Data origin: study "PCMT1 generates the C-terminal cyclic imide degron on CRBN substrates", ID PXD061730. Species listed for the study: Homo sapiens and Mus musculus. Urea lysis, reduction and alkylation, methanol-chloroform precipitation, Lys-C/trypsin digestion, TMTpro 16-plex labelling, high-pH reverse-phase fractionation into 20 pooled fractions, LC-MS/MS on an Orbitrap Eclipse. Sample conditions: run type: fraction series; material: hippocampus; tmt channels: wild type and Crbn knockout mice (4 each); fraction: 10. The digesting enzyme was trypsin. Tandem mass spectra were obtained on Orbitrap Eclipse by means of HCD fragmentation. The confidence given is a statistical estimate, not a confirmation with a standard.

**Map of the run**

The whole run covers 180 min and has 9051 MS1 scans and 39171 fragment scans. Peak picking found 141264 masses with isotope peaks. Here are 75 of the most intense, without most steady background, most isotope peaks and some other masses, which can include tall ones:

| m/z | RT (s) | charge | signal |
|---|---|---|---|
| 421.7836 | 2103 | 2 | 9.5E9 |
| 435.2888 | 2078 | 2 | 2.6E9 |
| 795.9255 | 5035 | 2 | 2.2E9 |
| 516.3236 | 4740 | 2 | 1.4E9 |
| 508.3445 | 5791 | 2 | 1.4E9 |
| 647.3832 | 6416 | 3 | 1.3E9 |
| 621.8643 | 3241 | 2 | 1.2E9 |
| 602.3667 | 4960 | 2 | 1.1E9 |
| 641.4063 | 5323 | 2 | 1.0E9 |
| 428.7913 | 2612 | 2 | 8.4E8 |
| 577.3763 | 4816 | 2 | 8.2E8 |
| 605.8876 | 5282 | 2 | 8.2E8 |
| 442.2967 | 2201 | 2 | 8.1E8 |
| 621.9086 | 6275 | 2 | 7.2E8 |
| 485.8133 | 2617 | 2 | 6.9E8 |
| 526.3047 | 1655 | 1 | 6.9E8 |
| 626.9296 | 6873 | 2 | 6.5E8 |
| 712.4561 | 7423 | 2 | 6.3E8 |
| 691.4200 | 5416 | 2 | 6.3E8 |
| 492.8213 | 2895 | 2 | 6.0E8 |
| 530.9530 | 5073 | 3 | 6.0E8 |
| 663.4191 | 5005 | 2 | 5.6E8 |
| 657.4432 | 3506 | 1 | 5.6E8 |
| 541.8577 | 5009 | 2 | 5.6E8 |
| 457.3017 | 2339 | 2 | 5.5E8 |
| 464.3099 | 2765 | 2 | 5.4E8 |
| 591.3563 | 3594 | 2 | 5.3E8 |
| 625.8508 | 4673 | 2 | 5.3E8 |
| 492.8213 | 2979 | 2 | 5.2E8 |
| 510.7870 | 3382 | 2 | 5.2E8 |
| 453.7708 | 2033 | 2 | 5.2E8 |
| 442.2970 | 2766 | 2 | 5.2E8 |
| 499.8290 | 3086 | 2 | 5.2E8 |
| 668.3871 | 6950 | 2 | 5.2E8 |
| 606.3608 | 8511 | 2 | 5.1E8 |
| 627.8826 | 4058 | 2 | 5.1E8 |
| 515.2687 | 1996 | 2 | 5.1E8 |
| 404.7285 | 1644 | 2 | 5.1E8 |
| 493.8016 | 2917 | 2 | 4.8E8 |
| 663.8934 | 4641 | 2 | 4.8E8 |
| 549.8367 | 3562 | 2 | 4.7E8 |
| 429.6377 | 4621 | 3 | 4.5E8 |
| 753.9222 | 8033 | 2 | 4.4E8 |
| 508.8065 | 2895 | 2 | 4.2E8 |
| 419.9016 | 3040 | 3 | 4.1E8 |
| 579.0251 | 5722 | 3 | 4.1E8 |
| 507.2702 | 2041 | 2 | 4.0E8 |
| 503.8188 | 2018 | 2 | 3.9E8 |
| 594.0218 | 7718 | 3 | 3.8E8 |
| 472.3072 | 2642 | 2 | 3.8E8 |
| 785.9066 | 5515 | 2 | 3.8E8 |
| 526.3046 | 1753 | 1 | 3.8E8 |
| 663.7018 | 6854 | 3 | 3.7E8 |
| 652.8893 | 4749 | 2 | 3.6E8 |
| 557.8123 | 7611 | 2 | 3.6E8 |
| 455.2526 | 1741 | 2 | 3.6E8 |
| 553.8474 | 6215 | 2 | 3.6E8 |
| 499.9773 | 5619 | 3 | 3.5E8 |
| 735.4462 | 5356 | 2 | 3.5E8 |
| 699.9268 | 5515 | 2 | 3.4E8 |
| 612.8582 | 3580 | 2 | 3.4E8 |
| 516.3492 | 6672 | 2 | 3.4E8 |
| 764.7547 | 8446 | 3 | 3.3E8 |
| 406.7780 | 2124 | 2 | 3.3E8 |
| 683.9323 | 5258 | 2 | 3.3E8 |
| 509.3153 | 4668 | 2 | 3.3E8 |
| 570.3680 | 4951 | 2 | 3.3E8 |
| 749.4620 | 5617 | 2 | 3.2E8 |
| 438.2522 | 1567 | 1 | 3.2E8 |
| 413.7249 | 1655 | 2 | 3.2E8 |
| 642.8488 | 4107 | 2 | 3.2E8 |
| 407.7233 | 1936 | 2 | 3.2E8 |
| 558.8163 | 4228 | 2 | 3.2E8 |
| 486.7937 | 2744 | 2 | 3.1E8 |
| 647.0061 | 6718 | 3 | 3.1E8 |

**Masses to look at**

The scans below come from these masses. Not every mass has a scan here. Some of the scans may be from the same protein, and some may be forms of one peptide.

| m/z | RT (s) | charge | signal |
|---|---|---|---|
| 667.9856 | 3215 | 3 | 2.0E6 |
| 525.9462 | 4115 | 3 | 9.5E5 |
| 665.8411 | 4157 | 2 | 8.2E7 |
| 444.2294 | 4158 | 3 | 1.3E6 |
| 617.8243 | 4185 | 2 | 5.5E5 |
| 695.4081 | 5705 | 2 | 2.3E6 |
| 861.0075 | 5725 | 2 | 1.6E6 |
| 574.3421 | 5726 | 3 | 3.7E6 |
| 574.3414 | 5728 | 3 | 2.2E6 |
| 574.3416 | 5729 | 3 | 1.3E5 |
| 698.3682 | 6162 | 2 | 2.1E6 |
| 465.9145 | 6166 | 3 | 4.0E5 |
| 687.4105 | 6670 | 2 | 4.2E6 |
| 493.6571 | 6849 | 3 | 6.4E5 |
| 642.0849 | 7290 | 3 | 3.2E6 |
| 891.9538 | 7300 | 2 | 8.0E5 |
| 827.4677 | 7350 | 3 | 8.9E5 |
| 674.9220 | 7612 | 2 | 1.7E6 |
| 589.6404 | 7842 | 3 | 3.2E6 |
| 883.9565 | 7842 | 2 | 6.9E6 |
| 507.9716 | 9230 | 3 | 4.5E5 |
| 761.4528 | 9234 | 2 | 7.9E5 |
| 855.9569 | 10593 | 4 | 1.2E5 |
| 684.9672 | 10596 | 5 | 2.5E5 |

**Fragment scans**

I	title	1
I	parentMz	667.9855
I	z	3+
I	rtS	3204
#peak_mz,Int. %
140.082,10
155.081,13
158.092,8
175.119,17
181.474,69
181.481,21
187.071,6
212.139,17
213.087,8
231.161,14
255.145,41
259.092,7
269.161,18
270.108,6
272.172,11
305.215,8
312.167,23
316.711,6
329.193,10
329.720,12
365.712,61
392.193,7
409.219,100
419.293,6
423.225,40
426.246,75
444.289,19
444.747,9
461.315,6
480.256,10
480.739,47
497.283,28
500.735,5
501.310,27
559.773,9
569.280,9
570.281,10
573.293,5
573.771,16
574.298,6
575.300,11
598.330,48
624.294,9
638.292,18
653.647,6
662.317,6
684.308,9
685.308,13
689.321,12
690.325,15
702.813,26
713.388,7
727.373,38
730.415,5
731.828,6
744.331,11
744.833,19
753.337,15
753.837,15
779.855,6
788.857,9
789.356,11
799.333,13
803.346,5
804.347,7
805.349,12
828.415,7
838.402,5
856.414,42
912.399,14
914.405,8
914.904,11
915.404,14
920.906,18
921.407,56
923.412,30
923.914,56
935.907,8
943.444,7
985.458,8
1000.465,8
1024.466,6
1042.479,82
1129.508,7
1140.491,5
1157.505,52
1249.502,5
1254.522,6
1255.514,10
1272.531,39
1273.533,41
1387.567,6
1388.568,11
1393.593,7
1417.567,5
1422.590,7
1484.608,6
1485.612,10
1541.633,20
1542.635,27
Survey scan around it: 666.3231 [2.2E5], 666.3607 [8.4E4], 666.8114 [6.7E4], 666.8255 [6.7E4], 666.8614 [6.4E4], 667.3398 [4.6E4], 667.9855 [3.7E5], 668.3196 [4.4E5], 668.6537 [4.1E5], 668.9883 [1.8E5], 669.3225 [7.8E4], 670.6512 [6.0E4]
Matches:
1) [TMTpro]-RGPDDDGEEETAPGPR | 99%
From: Protein tweety homolog 3 (Ttyh3, Q6P5F7)
Assigned peaks:
mz,ion
155.081,int GP
158.092,y1-NH3
175.119,y1
187.071,int GE
213.087,int PD
231.161,b1++
255.145,y2-NH3
259.092,int EE
270.108,int GPD
272.172,y2
305.215,cleaved tag
312.167,y3-NH3
329.193,y3
365.712,b4++
409.219,y4-NH3
423.225,b5++
426.246,y4
461.315,b1
480.256,y5-NH3
480.739,b6++
497.283,y5
500.735,b7-NH3++
501.310,b2-NH3
573.771,b8++
598.330,y6
638.292,b9++
702.813,b10++
713.388,b4-NH3
727.373,y7
730.415,b4
744.331,b11-H2O++
744.833,b11-H2O++ 13C
753.337,b11++
753.837,b11++ 13C
779.855,b12-H2O++
788.857,b12++
789.356,b12++ 13C
828.415,b5-NH3
838.402,y8-H2O
856.414,y8
943.444,b6-NH3
985.458,y9
1000.465,b7-NH3
1024.466,y10-H2O
1042.479,y10
1129.508,b8-NH3
1157.505,y11
1254.522,y12-H2O
1255.514,y12-NH3
1272.531,y12
1273.533,y12 13C
1387.567,y13
1484.608,y14
1485.612,y14 13C
1541.633,y15
1542.635,y15 13C

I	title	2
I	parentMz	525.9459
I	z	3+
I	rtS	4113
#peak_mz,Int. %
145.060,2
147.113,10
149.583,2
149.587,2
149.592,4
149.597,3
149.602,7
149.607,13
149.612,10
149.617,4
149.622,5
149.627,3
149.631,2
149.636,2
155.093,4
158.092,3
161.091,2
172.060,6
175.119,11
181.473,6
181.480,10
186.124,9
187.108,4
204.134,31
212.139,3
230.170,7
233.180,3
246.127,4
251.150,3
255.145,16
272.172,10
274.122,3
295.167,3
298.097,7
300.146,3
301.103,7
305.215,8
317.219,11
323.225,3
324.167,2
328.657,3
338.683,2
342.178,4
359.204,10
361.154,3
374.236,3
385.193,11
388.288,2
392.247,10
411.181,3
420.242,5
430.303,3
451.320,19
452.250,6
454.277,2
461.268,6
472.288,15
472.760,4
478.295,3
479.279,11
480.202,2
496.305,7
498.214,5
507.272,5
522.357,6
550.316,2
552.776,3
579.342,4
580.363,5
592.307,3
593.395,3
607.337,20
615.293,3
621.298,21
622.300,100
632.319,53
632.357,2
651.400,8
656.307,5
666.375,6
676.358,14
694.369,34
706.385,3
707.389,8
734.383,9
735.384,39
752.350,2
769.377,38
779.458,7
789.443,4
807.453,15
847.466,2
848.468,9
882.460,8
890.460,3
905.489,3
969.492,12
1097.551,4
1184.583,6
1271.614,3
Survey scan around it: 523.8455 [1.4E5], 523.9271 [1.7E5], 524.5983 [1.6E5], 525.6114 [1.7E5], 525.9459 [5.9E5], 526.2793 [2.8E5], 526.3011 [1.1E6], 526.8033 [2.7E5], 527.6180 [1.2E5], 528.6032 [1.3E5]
Matches:
1) [TMTpro]-SSQSLHC[Carbamidomethyl]LSPR | 99%
From: Copine-6 (Cpne6, Q9Z140)
Assigned peaks:
mz,ion
158.092,y1-NH3
175.119,y1
255.145,y2-NH3
272.172,y2
305.215,cleaved tag
342.178,y3-NH3
359.204,y3
361.154,int C[Carbamidomethyl]LS
385.193,y6++
392.247,b1
411.181,int LHC[Carbamidomethyl]
454.277,y4-H2O
461.268,b2-H2O
472.288,y4
472.760,b6++
479.279,b2
498.214,int SLHC[Carbamidomethyl]
552.776,b7++
579.342,a3
607.337,b3
615.293,y5-NH3
632.319,y5
666.375,a4
676.358,b4-H2O
694.369,b4
752.350,y6-NH3
769.377,y6
779.458,a5
789.443,b5-H2O
807.453,b5
882.460,y7
969.492,y8
1097.551,y9
1184.583,y10

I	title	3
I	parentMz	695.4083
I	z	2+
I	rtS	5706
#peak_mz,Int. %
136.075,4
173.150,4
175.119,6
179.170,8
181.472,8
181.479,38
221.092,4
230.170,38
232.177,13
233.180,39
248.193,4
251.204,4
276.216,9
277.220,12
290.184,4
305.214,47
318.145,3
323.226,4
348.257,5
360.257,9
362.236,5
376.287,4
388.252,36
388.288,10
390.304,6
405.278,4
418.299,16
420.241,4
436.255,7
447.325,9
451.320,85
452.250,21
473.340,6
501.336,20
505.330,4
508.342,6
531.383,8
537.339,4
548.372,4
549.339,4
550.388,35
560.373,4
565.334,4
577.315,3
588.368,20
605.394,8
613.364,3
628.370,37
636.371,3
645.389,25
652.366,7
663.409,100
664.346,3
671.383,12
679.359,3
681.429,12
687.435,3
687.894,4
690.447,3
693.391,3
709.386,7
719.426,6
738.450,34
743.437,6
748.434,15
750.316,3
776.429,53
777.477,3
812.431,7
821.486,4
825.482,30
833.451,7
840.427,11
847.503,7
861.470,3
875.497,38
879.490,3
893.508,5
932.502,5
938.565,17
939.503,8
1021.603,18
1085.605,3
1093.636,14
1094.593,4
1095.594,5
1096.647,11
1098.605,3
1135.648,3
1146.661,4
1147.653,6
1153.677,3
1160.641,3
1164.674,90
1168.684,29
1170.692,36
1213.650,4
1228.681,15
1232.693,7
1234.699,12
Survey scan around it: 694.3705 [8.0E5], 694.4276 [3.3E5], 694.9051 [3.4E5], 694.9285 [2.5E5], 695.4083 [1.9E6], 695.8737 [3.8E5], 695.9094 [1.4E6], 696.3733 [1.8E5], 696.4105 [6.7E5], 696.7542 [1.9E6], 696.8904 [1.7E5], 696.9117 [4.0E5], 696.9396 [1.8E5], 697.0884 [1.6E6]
Matches:
1) [TMTpro]-M[Oxidation]LSGMVK[TMTpro] | 99%
From: Lysine--tRNA ligase (Kars1, Q99MN1)
Assigned peaks:
mz,ion
305.214,cleaved tag
451.320,y1
452.250,b1
501.336,b2-CH4SO
537.339,a2
550.388,y2
565.334,b2
588.368,b3-CH4SO
645.389,b4-CH4SO
652.366,b3
663.409,p-CH4SO++
681.429,y3
709.386,b4
738.450,y4
776.429,b5-CH4SO
812.431,a5
825.482,y5
840.427,b5
875.497,b6-CH4SO
938.565,y6
939.503,b6

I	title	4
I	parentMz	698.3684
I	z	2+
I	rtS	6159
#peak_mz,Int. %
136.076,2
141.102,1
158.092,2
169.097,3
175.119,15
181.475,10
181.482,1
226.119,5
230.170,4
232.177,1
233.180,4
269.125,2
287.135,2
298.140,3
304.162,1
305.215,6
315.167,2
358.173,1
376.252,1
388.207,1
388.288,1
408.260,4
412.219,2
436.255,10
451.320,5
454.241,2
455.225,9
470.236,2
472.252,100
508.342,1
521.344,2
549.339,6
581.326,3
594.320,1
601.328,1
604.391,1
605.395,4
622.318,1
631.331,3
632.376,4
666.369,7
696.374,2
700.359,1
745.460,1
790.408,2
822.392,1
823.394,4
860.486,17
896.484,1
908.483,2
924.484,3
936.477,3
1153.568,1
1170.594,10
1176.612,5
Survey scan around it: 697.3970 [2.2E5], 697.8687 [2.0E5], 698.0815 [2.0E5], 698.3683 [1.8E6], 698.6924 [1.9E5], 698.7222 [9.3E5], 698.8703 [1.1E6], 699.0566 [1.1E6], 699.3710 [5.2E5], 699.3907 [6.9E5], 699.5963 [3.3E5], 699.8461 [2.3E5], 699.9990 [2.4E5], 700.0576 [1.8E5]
Matches:
1) [TMTpro]-MLM[Oxidation]LDPAER | 99%
From: Peripheral plasma membrane protein CASK (Cask, O70589)
Assigned peaks:
mz,ion
141.102,int PA-CO
158.092,y1-NH3
169.097,int PA
175.119,y1
287.135,y2-NH3
298.140,int PAE
304.162,y2
305.215,cleaved tag
358.173,y3-NH3
408.260,a1
436.255,b1
454.241,y4-H2O
455.225,y4-NH3
472.252,y4
521.344,a2
549.339,b2
632.376,b3-CH4SO
666.369,p-CH4SO++
696.374,b3
700.359,y6
745.460,b4-CH4SO
860.486,b5-CH4SO
896.484,y8-CH4SO
924.484,b5

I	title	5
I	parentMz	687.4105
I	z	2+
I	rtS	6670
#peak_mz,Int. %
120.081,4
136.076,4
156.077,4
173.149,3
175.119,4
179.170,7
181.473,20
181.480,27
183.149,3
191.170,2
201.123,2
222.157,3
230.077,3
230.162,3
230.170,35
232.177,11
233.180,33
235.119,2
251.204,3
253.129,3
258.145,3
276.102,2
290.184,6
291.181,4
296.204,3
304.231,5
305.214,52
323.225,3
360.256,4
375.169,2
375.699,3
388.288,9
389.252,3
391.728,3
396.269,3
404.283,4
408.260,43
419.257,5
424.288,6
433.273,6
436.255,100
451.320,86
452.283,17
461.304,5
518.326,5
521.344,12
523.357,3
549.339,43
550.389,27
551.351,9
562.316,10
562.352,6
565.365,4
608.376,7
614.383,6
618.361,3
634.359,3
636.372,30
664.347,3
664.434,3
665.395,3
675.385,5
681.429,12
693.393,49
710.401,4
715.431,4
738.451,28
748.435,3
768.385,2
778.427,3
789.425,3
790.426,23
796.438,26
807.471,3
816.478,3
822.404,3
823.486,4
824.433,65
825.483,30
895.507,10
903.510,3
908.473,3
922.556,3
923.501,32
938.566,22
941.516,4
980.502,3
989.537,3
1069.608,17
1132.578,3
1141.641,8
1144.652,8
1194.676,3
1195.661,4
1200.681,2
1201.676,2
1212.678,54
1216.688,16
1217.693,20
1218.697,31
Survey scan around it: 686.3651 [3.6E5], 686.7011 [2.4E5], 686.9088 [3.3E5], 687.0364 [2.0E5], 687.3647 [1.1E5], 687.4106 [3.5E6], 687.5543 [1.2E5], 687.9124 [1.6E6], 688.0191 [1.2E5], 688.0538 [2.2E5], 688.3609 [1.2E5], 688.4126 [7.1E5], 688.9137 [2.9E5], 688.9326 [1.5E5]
Against scan 3, this peptide measures about 16.00 Da lighter. Recurring here: that scan's y1, y2, y3, y4, y5 and y6. Moved by the same mass: scan 3's b1 to 436.255, b2 to 549.339, b3 to 636.372, b4 to 693.393, b5 to 824.433.
Matches:
1) [TMTpro]-MLSGMVK[TMTpro] | 99%
From: Lysine--tRNA ligase (Kars1, Q99MN1)
Assigned peaks:
mz,ion
201.123,int LS
258.145,int LSG
276.102,int SGM
305.214,cleaved tag
375.169,int SGMV
408.260,a1
436.255,b1
451.320,y1
521.344,a2
549.339,b2
550.389,y2
608.376,a3
618.361,b3-H2O
636.372,b3
665.395,a4
675.385,b4-H2O
681.429,y3
693.393,b4
738.451,y4
796.438,a5
807.471,y5-H2O
824.433,b5
825.483,y5
895.507,a6
923.501,b6
938.566,y6

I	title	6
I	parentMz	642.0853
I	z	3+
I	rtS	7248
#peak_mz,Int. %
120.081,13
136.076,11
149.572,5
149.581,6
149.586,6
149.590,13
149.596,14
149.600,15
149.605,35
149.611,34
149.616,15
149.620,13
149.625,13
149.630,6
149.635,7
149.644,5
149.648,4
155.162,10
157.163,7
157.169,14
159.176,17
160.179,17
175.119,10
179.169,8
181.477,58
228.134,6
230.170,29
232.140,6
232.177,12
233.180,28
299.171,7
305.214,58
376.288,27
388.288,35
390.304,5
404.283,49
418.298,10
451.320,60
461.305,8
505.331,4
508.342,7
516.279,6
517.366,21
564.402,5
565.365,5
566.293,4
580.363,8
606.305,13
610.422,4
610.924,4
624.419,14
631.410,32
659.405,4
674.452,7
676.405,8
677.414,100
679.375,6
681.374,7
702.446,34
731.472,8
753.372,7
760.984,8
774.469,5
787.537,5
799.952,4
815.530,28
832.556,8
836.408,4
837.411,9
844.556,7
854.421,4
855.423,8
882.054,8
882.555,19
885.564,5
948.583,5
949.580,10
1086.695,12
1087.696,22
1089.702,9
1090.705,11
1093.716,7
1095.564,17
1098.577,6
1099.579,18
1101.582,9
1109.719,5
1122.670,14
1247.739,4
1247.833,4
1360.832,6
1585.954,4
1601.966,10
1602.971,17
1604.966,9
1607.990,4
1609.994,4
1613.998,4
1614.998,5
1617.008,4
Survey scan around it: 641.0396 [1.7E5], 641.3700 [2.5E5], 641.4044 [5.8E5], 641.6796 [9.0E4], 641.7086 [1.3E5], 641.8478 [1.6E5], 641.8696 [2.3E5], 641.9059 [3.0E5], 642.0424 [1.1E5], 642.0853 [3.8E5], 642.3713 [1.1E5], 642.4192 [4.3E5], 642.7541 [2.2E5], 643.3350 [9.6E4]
Matches:
1) [TMTpro]-VLNALK[TMTpro]PEK[TMTpro] | 99%
From: Monofunctional C1-tetrahydrofolate synthase, mitochondrial (Mthfd1l, Q3V3R1)
Assigned peaks:
mz,ion
299.171,int LNA
305.214,cleaved tag
376.288,a1
404.283,b1
451.320,y1
517.366,b2
580.363,y2
624.419,b6++
631.410,b3
659.405,y3-H2O
674.452,a4
677.414,y3
702.446,b4
731.472,int NALK[TMTpro]
760.984,y8++
787.537,a5
815.530,b5
1109.719,y4
1247.833,b6

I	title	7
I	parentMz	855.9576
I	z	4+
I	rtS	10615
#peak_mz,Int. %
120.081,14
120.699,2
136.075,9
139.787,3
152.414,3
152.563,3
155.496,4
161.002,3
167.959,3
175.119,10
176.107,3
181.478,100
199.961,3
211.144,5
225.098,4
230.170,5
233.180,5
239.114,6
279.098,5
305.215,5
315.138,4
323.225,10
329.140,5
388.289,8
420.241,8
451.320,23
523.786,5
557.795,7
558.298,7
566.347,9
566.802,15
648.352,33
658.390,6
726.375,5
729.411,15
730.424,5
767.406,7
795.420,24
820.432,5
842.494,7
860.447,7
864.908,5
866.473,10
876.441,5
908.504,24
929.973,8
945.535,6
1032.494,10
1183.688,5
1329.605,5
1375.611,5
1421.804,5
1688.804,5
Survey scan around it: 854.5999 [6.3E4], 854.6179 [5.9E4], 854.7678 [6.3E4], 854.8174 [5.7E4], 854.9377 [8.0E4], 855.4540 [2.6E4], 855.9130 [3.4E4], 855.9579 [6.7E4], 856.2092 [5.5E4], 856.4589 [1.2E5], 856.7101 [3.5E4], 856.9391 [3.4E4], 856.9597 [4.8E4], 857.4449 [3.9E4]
Matches:
1) [TMTpro]-DLDFLHSVFQDQHLHTLLDLYDK[TMTpro] | 99%
From: Peripheral plasma membrane protein CASK (Cask, O70589)
Assigned peaks:
mz,ion
120.081,immonium F
136.075,immonium Y
225.098,int HS
239.114,int HT
279.098,int YD
305.215,cleaved tag
420.241,b1
451.320,y1
557.795,b7-H2O++
558.298,b7-H2O++ 13C
566.347,y2
566.802,b7++
648.352,b3
729.411,y3
795.420,b4
842.494,y4
860.447,b19+++
908.504,b5
1183.688,y7
1421.804,y9

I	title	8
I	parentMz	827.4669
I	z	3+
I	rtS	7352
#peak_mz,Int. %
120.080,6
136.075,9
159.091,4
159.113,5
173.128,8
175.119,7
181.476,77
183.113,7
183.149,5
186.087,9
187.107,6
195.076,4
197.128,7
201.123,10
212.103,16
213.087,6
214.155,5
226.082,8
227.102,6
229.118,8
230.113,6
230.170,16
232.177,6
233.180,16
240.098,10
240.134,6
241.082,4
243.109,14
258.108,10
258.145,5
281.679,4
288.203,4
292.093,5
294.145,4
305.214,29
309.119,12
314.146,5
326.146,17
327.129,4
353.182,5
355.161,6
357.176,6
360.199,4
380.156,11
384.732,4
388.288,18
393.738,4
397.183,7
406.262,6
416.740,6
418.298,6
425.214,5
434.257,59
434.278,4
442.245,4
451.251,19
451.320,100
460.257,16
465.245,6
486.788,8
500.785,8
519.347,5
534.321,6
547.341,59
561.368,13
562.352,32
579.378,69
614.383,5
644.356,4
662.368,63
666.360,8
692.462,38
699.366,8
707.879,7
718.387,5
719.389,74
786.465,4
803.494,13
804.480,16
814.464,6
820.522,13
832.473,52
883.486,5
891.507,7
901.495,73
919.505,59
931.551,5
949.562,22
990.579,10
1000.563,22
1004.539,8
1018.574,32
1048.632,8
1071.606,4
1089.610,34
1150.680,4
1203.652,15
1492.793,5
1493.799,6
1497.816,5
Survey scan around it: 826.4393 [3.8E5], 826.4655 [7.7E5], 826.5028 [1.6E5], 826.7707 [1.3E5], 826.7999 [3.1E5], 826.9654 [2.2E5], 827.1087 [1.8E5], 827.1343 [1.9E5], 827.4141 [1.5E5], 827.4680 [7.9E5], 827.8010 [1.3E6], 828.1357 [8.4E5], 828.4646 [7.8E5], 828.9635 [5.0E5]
Matches:
1) [TMTpro]-EIN[Deamidated]GISVANQTVEQLQK[TMTpro] | 99%
From: Peripheral plasma membrane protein CASK (Cask, O70589)
Assigned peaks:
mz,ion
159.113,int SV-CO
173.128,int IS-CO
183.113,int IS-H2O
186.087,int AN
187.107,int SV
201.123,int IS
212.103,int QT-H2O
229.118,int IN[Deamidated]
230.113,int QT
240.098,int EQ-H2O
240.134,int GIS-H2O
243.109,int NQ
258.108,int EQ
258.145,int GIS
281.679,y2-NH3++
305.214,cleaved tag
314.146,int ANQ
357.176,int VEQ
406.262,a1
434.257,b1
451.320,y1
519.347,a2
547.341,b2
561.368,y2-H2O
562.352,y2-NH3
579.378,y2
644.356,b3-H2O
662.368,b3
692.462,y3
719.389,b4
803.494,y4-NH3
804.480,a5
814.464,b5-H2O
820.522,y4
832.473,b5
891.507,a6
901.495,b6-H2O
919.505,b6
931.551,y5-H2O
949.562,y5
990.579,a7
1000.563,b7-H2O
1018.574,b7
1048.632,y6
1071.606,b8-H2O
1089.610,b8
1203.652,b9

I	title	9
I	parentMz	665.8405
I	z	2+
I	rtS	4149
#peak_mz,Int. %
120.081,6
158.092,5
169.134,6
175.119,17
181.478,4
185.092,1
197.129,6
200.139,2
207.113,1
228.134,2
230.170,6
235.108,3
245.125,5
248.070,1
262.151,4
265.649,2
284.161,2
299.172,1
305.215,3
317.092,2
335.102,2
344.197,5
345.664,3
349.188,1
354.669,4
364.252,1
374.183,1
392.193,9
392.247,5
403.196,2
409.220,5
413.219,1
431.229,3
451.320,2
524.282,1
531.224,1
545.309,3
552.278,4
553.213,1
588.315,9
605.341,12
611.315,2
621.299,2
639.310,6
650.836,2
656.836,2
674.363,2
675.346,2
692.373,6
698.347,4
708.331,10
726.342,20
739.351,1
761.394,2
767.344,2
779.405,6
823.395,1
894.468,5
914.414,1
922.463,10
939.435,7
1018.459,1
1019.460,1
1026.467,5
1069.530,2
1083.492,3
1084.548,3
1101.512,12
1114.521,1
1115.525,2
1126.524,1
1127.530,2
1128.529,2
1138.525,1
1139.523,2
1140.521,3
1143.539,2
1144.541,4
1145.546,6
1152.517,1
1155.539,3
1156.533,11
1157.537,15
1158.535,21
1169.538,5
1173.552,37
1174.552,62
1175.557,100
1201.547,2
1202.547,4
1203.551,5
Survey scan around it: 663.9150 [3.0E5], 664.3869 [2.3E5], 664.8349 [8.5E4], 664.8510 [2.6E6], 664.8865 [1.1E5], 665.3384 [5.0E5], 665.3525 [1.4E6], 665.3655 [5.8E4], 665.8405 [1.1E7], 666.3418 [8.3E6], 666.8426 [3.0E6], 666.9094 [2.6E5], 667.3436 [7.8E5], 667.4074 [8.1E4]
Matches:
1) [TMTpro]-SC[Carbamidomethyl]SSPVFSR | 99%
From: Copine-6 (Cpne6, Q9Z140)
Assigned peaks:
mz,ion
120.081,immonium F
158.092,y1-NH3
175.119,y1
245.125,y2-NH3
262.151,y2
284.161,int SPV
305.215,cleaved tag
317.092,int C[Carbamidomethyl]SS-H2O
335.102,int C[Carbamidomethyl]SS
344.197,int PVF
364.252,a1
392.193,y3-NH3
392.247,b1
409.220,y3
431.229,int SPVF
524.282,a2
552.278,b2
588.315,y5-NH3
605.341,y5
611.315,a3
621.299,b3-H2O
639.310,b3
656.836,p-H2O++
674.363,y6-H2O
675.346,y6-NH3
692.373,y6
698.347,a4
708.331,b4-H2O
726.342,b4
761.394,y7-H2O
779.405,y7
823.395,b5
894.468,a6
922.463,b6
939.435,y8
1069.530,b7

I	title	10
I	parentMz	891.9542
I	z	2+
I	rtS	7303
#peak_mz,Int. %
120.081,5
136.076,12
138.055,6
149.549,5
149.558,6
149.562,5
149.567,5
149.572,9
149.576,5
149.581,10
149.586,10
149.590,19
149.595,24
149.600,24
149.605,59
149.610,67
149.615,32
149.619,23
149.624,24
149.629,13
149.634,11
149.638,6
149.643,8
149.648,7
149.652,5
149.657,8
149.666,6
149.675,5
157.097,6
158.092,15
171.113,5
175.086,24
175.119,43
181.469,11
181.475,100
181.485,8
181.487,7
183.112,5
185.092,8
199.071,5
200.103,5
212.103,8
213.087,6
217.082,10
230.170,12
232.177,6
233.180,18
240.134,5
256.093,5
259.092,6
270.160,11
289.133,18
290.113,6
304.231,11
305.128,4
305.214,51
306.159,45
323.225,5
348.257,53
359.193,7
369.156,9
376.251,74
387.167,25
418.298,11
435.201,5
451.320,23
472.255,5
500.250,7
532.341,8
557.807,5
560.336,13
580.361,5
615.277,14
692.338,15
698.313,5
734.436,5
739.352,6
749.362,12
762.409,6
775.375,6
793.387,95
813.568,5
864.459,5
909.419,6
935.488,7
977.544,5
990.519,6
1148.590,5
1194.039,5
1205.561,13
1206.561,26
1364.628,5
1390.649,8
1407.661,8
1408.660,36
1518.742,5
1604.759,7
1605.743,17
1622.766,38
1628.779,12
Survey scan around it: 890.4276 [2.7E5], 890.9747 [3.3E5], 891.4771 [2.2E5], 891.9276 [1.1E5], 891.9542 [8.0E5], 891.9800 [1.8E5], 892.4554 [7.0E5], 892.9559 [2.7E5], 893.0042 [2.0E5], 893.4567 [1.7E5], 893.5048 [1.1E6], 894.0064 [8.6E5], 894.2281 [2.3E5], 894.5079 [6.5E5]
Matches:
1) [TMTpro]-APSW[Oxidation]IDTGLSEMR | 75%
From: Alpha-crystallin B chain (Cryab, P23927), if the peptide is right
Assigned peaks:
mz,ion
158.092,y1-NH3
175.119,y1
289.133,y2-NH3
305.214,cleaved tag
306.159,y2
348.257,a1
359.193,int TGLS
369.156,int PSW[Oxidation]-H2O
376.251,b1
387.167,int PSW[Oxidation]
435.201,y3
500.250,int PSW[Oxidation]I
532.341,a3
560.336,b3
615.277,int PSW[Oxidation]ID
692.338,y6
762.409,b4
775.375,y7-H2O
793.387,y7
990.519,b6
1148.590,b8
1205.561,y10-H2O
1407.661,y12

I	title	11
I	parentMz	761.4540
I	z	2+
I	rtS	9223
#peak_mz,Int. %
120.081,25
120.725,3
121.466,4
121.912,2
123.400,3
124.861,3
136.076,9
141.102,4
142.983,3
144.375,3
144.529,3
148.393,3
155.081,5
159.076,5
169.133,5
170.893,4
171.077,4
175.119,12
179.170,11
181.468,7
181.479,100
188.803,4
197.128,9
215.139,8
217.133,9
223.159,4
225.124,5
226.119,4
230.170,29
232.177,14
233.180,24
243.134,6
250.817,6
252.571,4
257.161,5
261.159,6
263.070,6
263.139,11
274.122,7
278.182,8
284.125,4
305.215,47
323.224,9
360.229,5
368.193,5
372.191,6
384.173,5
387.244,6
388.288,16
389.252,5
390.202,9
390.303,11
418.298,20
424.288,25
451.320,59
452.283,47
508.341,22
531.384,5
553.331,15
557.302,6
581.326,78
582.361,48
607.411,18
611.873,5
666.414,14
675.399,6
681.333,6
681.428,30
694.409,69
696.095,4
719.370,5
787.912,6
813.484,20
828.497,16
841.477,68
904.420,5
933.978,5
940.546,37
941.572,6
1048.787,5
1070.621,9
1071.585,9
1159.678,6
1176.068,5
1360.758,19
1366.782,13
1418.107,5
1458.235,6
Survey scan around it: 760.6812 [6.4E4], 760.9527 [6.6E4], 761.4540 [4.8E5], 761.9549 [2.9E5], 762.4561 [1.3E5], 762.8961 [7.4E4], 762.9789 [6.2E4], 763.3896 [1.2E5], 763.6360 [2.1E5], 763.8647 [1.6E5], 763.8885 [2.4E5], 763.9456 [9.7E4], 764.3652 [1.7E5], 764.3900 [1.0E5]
Matches:
1) [TMTpro]-FELFVMK[TMTpro] | 99%
From: Lysine--tRNA ligase (Kars1, Q99MN1)
Assigned peaks:
mz,ion
120.081,immonium F
215.139,int EL-CO
225.124,int EL-H2O
243.134,int EL
261.159,int LF
305.215,cleaved tag
360.229,int LFV
372.191,int ELF-H2O
390.202,int ELF
424.288,a1
451.320,y1
452.283,b1
553.331,a2
581.326,b2
582.361,y2
666.414,a3
681.428,y3
694.409,b3
813.484,a4
828.497,y4
841.477,b4
940.546,b5
1070.621,y6
1071.585,b6

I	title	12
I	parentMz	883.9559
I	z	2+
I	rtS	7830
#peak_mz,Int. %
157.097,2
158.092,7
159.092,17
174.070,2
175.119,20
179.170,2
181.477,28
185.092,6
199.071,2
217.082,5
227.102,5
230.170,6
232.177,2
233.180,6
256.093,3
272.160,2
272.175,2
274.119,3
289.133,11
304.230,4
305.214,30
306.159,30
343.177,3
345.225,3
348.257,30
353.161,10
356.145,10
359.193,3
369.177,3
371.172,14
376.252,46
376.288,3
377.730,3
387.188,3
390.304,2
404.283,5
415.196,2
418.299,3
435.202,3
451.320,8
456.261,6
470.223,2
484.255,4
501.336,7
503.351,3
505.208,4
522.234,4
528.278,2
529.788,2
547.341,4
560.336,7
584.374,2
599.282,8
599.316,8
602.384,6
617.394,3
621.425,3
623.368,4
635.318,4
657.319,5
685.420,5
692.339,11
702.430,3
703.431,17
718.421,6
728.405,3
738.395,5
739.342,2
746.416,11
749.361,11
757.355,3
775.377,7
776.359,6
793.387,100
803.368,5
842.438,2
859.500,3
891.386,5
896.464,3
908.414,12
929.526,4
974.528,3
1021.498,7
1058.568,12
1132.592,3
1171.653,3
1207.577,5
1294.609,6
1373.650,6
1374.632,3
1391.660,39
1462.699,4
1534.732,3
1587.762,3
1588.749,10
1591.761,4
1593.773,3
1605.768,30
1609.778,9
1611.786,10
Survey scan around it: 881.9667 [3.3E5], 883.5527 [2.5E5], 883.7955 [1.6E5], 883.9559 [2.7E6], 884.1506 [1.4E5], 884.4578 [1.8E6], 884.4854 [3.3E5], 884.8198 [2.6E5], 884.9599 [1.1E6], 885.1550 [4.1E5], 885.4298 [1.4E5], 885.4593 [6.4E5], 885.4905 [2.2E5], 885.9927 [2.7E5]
Matches:
1) [TMTpro]-APSWIDTGLSEMR | 99%
From: Alpha-crystallin B chain (Cryab, P23927)
Assigned peaks:
mz,ion
157.097,int PS-CO
158.092,y1-NH3
159.092,immonium W
175.119,y1
185.092,int PS
199.071,int DT-H2O
217.082,int DT
272.160,int TGL
274.119,int SW
289.133,y2-NH3
305.214,cleaved tag
306.159,y2
348.257,a1
353.161,int PSW-H2O
359.193,int TGLS
371.172,int PSW
376.252,b1
387.188,int IDTG
415.196,int WID
435.202,y3
484.255,int PSWI
505.208,y4-NH3
522.234,y4
560.336,b3
599.282,int PSWID
635.318,y5
692.339,y6
718.421,a4
728.405,b4-H2O
746.416,b4
775.377,y7-H2O
776.359,y7-NH3
793.387,y7
859.500,b5
891.386,y8-NH3
908.414,y8
974.528,b6
1021.498,y9
1132.592,b8
1207.577,y10
1294.609,y11
1373.650,y12-H2O
1374.632,y12-NH3
1391.660,y12

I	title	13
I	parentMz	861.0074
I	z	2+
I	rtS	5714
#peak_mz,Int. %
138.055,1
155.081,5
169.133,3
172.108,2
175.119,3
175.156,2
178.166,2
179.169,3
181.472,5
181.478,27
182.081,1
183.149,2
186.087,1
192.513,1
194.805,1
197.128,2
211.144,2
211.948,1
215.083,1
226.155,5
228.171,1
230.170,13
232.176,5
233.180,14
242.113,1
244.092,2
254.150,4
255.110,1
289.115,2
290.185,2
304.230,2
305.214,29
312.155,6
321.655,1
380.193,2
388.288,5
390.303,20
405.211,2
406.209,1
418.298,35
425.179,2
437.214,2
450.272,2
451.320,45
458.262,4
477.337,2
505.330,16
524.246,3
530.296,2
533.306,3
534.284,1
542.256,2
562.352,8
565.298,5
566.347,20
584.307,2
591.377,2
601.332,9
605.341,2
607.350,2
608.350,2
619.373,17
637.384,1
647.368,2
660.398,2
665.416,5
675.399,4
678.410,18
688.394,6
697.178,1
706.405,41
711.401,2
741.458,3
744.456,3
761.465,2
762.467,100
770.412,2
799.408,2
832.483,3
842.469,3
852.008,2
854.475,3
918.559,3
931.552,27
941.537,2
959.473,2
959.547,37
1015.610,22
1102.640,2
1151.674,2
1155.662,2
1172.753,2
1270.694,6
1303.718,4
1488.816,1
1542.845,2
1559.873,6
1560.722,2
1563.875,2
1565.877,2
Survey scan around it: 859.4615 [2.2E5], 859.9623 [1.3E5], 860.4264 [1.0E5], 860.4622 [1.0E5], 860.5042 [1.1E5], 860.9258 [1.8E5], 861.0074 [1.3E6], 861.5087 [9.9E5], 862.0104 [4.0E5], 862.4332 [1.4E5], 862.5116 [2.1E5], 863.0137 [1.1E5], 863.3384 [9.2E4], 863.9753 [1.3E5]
Matches:
1) [TMTpro]-LSGGSPGVPVDK[TMTpro] | 99%
From: Monofunctional C1-tetrahydrofolate synthase, mitochondrial (Mthfd1l, Q3V3R1)
Assigned peaks:
mz,ion
155.081,int PG
169.133,int VP-CO
197.128,int VP
242.113,int GSP
254.150,int PGV
289.115,int SGGS
305.214,cleaved tag
312.155,int PVD
390.303,a1
418.298,b1
450.272,int PGVPV
451.320,y1
477.337,a2
505.330,b2
562.352,b3
565.298,int PGVPVD
566.347,y2
591.377,a4
619.373,b4
665.416,y3
678.410,a5
688.394,b5-H2O
706.405,b5
744.456,y4-H2O
762.467,y4
842.469,b7-H2O
852.008,p-H2O++
918.559,y6
931.552,a8
941.537,b8-H2O
959.547,b8
1015.610,y7
1102.640,y8
1155.662,b10
1270.694,b11
1303.718,y11

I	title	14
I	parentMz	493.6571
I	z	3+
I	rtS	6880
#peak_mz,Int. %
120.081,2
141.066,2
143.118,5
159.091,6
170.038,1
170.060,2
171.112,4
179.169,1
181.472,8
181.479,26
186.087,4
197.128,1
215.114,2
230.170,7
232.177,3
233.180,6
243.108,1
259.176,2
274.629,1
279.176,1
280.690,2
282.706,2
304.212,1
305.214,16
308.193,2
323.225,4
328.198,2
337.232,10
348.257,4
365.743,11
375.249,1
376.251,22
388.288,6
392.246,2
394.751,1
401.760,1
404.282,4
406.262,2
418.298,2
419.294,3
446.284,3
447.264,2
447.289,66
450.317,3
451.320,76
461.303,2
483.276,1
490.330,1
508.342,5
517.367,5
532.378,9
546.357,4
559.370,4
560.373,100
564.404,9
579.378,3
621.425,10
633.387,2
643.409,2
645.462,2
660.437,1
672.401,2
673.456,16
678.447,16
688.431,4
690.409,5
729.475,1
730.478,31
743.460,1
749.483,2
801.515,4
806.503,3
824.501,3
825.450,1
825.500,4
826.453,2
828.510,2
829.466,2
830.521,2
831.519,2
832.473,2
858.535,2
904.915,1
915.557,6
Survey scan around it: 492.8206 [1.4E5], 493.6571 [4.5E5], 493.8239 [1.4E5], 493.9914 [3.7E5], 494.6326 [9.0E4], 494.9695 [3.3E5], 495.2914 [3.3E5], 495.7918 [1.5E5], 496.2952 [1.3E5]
Matches:
1) [TMTpro]-AALLGAGGLK[TMTpro] | 99%
From: Death-associated protein kinase 3 (Dapk3, O54784)
Assigned peaks:
mz,ion
143.118,int LG-CO
171.112,int LG
186.087,int GAG
243.108,int GAGG
282.706,y2++
305.214,cleaved tag
348.257,a1
375.249,y5++
376.251,b1
419.294,a2
447.289,b2
451.320,y1
532.378,a3
560.373,b3
564.404,y2
621.425,y3
645.462,a4
660.437,y4-H2O
673.456,b4
678.447,y4
730.478,b5
749.483,y5
801.515,b6
806.503,y6
858.535,b7
915.557,b8

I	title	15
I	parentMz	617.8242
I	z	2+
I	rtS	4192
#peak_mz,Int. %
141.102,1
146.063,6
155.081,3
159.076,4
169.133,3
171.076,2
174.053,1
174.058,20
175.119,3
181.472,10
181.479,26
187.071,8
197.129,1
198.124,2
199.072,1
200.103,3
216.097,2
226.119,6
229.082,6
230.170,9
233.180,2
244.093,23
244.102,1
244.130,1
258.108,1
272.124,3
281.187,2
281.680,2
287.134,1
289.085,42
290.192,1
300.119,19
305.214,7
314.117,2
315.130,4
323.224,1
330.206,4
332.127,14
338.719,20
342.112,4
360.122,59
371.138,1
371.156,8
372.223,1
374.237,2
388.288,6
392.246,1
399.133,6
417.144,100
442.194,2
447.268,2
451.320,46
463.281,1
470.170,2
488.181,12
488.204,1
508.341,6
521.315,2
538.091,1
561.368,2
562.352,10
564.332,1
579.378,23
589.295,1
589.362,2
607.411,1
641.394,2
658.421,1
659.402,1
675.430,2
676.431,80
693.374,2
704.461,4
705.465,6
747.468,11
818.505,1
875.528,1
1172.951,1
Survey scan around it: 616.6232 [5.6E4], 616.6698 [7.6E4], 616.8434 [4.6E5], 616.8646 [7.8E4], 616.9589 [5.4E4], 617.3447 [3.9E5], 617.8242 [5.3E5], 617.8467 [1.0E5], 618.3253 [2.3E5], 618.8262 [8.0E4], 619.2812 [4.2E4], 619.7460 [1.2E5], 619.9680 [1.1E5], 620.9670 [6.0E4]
Matches:
1) [Acetyl]-MDAGAAPQK[TMTpro] | 99%
From: Isoform 4 of 1-phosphatidylinositol 4,5-bisphosphate phosphodiesterase eta-2 (Plch2, A2AP18-4)
Assigned peaks:
mz,ion
146.063,a1
159.076,int DA-CO
174.058,b1
187.071,int DA
198.124,int PQ-CO
200.103,int AGA
226.119,int PQ
244.093,int DAG
289.085,b2
305.214,cleaved tag
315.130,int DAGA
332.127,a3
342.112,b3-H2O
360.122,b3
374.237,y4++
399.133,b4-H2O
417.144,b4
451.320,y1
470.170,b5-H2O
488.181,b5
561.368,y2-H2O
562.352,y2-NH3
579.378,y2
658.421,y3-H2O
659.402,y3-NH3
676.431,y3
747.468,y4
818.505,y5
875.528,y6

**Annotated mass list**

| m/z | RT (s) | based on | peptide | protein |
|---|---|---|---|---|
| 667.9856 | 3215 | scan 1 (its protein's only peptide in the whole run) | [TMTpro]-RGPDDDGEEETAPGPR | Ttyh3 (rests on one peptide) |
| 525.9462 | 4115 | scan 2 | [TMTpro]-SSQSLHC[Carbamidomethyl]LSPR | Cpne6 |
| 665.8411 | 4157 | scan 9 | [TMTpro]-SC[Carbamidomethyl]SSPVFSR | Cpne6 |
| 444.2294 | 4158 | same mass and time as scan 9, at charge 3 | [TMTpro]-SC[Carbamidomethyl]SSPVFSR | Cpne6 |
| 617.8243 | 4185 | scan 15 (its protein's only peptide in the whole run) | [Acetyl]-MDAGAAPQK[TMTpro] | Plch2 (rests on one peptide) |
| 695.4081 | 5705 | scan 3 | [TMTpro]-M[Oxidation]LSGMVK[TMTpro] | Kars1 |
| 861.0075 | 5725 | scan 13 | [TMTpro]-LSGGSPGVPVDK[TMTpro] | Mthfd1l |
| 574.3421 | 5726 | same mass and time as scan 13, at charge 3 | [TMTpro]-LSGGSPGVPVDK[TMTpro] | Mthfd1l |
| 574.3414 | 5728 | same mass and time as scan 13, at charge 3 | [TMTpro]-LSGGSPGVPVDK[TMTpro] | Mthfd1l |
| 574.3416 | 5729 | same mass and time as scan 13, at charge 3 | [TMTpro]-LSGGSPGVPVDK[TMTpro] | Mthfd1l |
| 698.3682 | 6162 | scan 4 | [TMTpro]-MLM[Oxidation]LDPAER | Cask |
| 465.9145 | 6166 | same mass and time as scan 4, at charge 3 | [TMTpro]-MLM[Oxidation]LDPAER | Cask |
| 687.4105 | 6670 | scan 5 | [TMTpro]-MLSGMVK[TMTpro] | Kars1 |
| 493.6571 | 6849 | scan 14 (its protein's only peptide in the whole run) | [TMTpro]-AALLGAGGLK[TMTpro] | Dapk3 (rests on one peptide) |
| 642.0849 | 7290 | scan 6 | [TMTpro]-VLNALK[TMTpro]PEK[TMTpro] | Mthfd1l |
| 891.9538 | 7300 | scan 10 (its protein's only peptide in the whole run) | [TMTpro]-APSW[Oxidation]IDTGLSEMR (uncertain) | Cryab, if the peptide is right (rests on one peptide) |
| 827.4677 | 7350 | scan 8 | [TMTpro]-EIN[Deamidated]GISVANQTVEQLQK[TMTpro] | Cask |
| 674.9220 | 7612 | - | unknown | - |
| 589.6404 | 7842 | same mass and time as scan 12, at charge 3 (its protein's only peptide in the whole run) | [TMTpro]-APSWIDTGLSEMR | Cryab (rests on one peptide) |
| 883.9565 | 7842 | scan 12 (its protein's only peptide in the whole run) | [TMTpro]-APSWIDTGLSEMR | Cryab (rests on one peptide) |
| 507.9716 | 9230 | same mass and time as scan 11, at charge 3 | [TMTpro]-FELFVMK[TMTpro] | Kars1 |
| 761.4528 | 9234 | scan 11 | [TMTpro]-FELFVMK[TMTpro] | Kars1 |
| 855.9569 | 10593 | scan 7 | [TMTpro]-DLDFLHSVFQDQHLHTLLDLYDK[TMTpro] | Cask |
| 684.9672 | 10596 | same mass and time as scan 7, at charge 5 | [TMTpro]-DLDFLHSVFQDQHLHTLLDLYDK[TMTpro] | Cask |

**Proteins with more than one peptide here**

- Scans 2 and 9: 2 peptides of Copine-6 (Cpne6, Q9Z140). These scans cover residues 65-73 and 322-332 of its 557 residues.
- Scans 3, 5 and 11: 2 peptides of Lysine--tRNA ligase (Kars1, Q99MN1). These scans cover residues 355-361 and 484-490 of its 595 residues.
- Scans 4, 7 and 8: 3 peptides of Peripheral plasma membrane protein CASK (Cask, O70589). These scans cover residues 256-264, 367-389 and 538-554 of its 926 residues.
- Scans 6 and 13: 2 peptides of Monofunctional C1-tetrahydrofolate synthase, mitochondrial (Mthfd1l, Q3V3R1). These scans cover residues 168-176 and 299-310 of its 977 residues.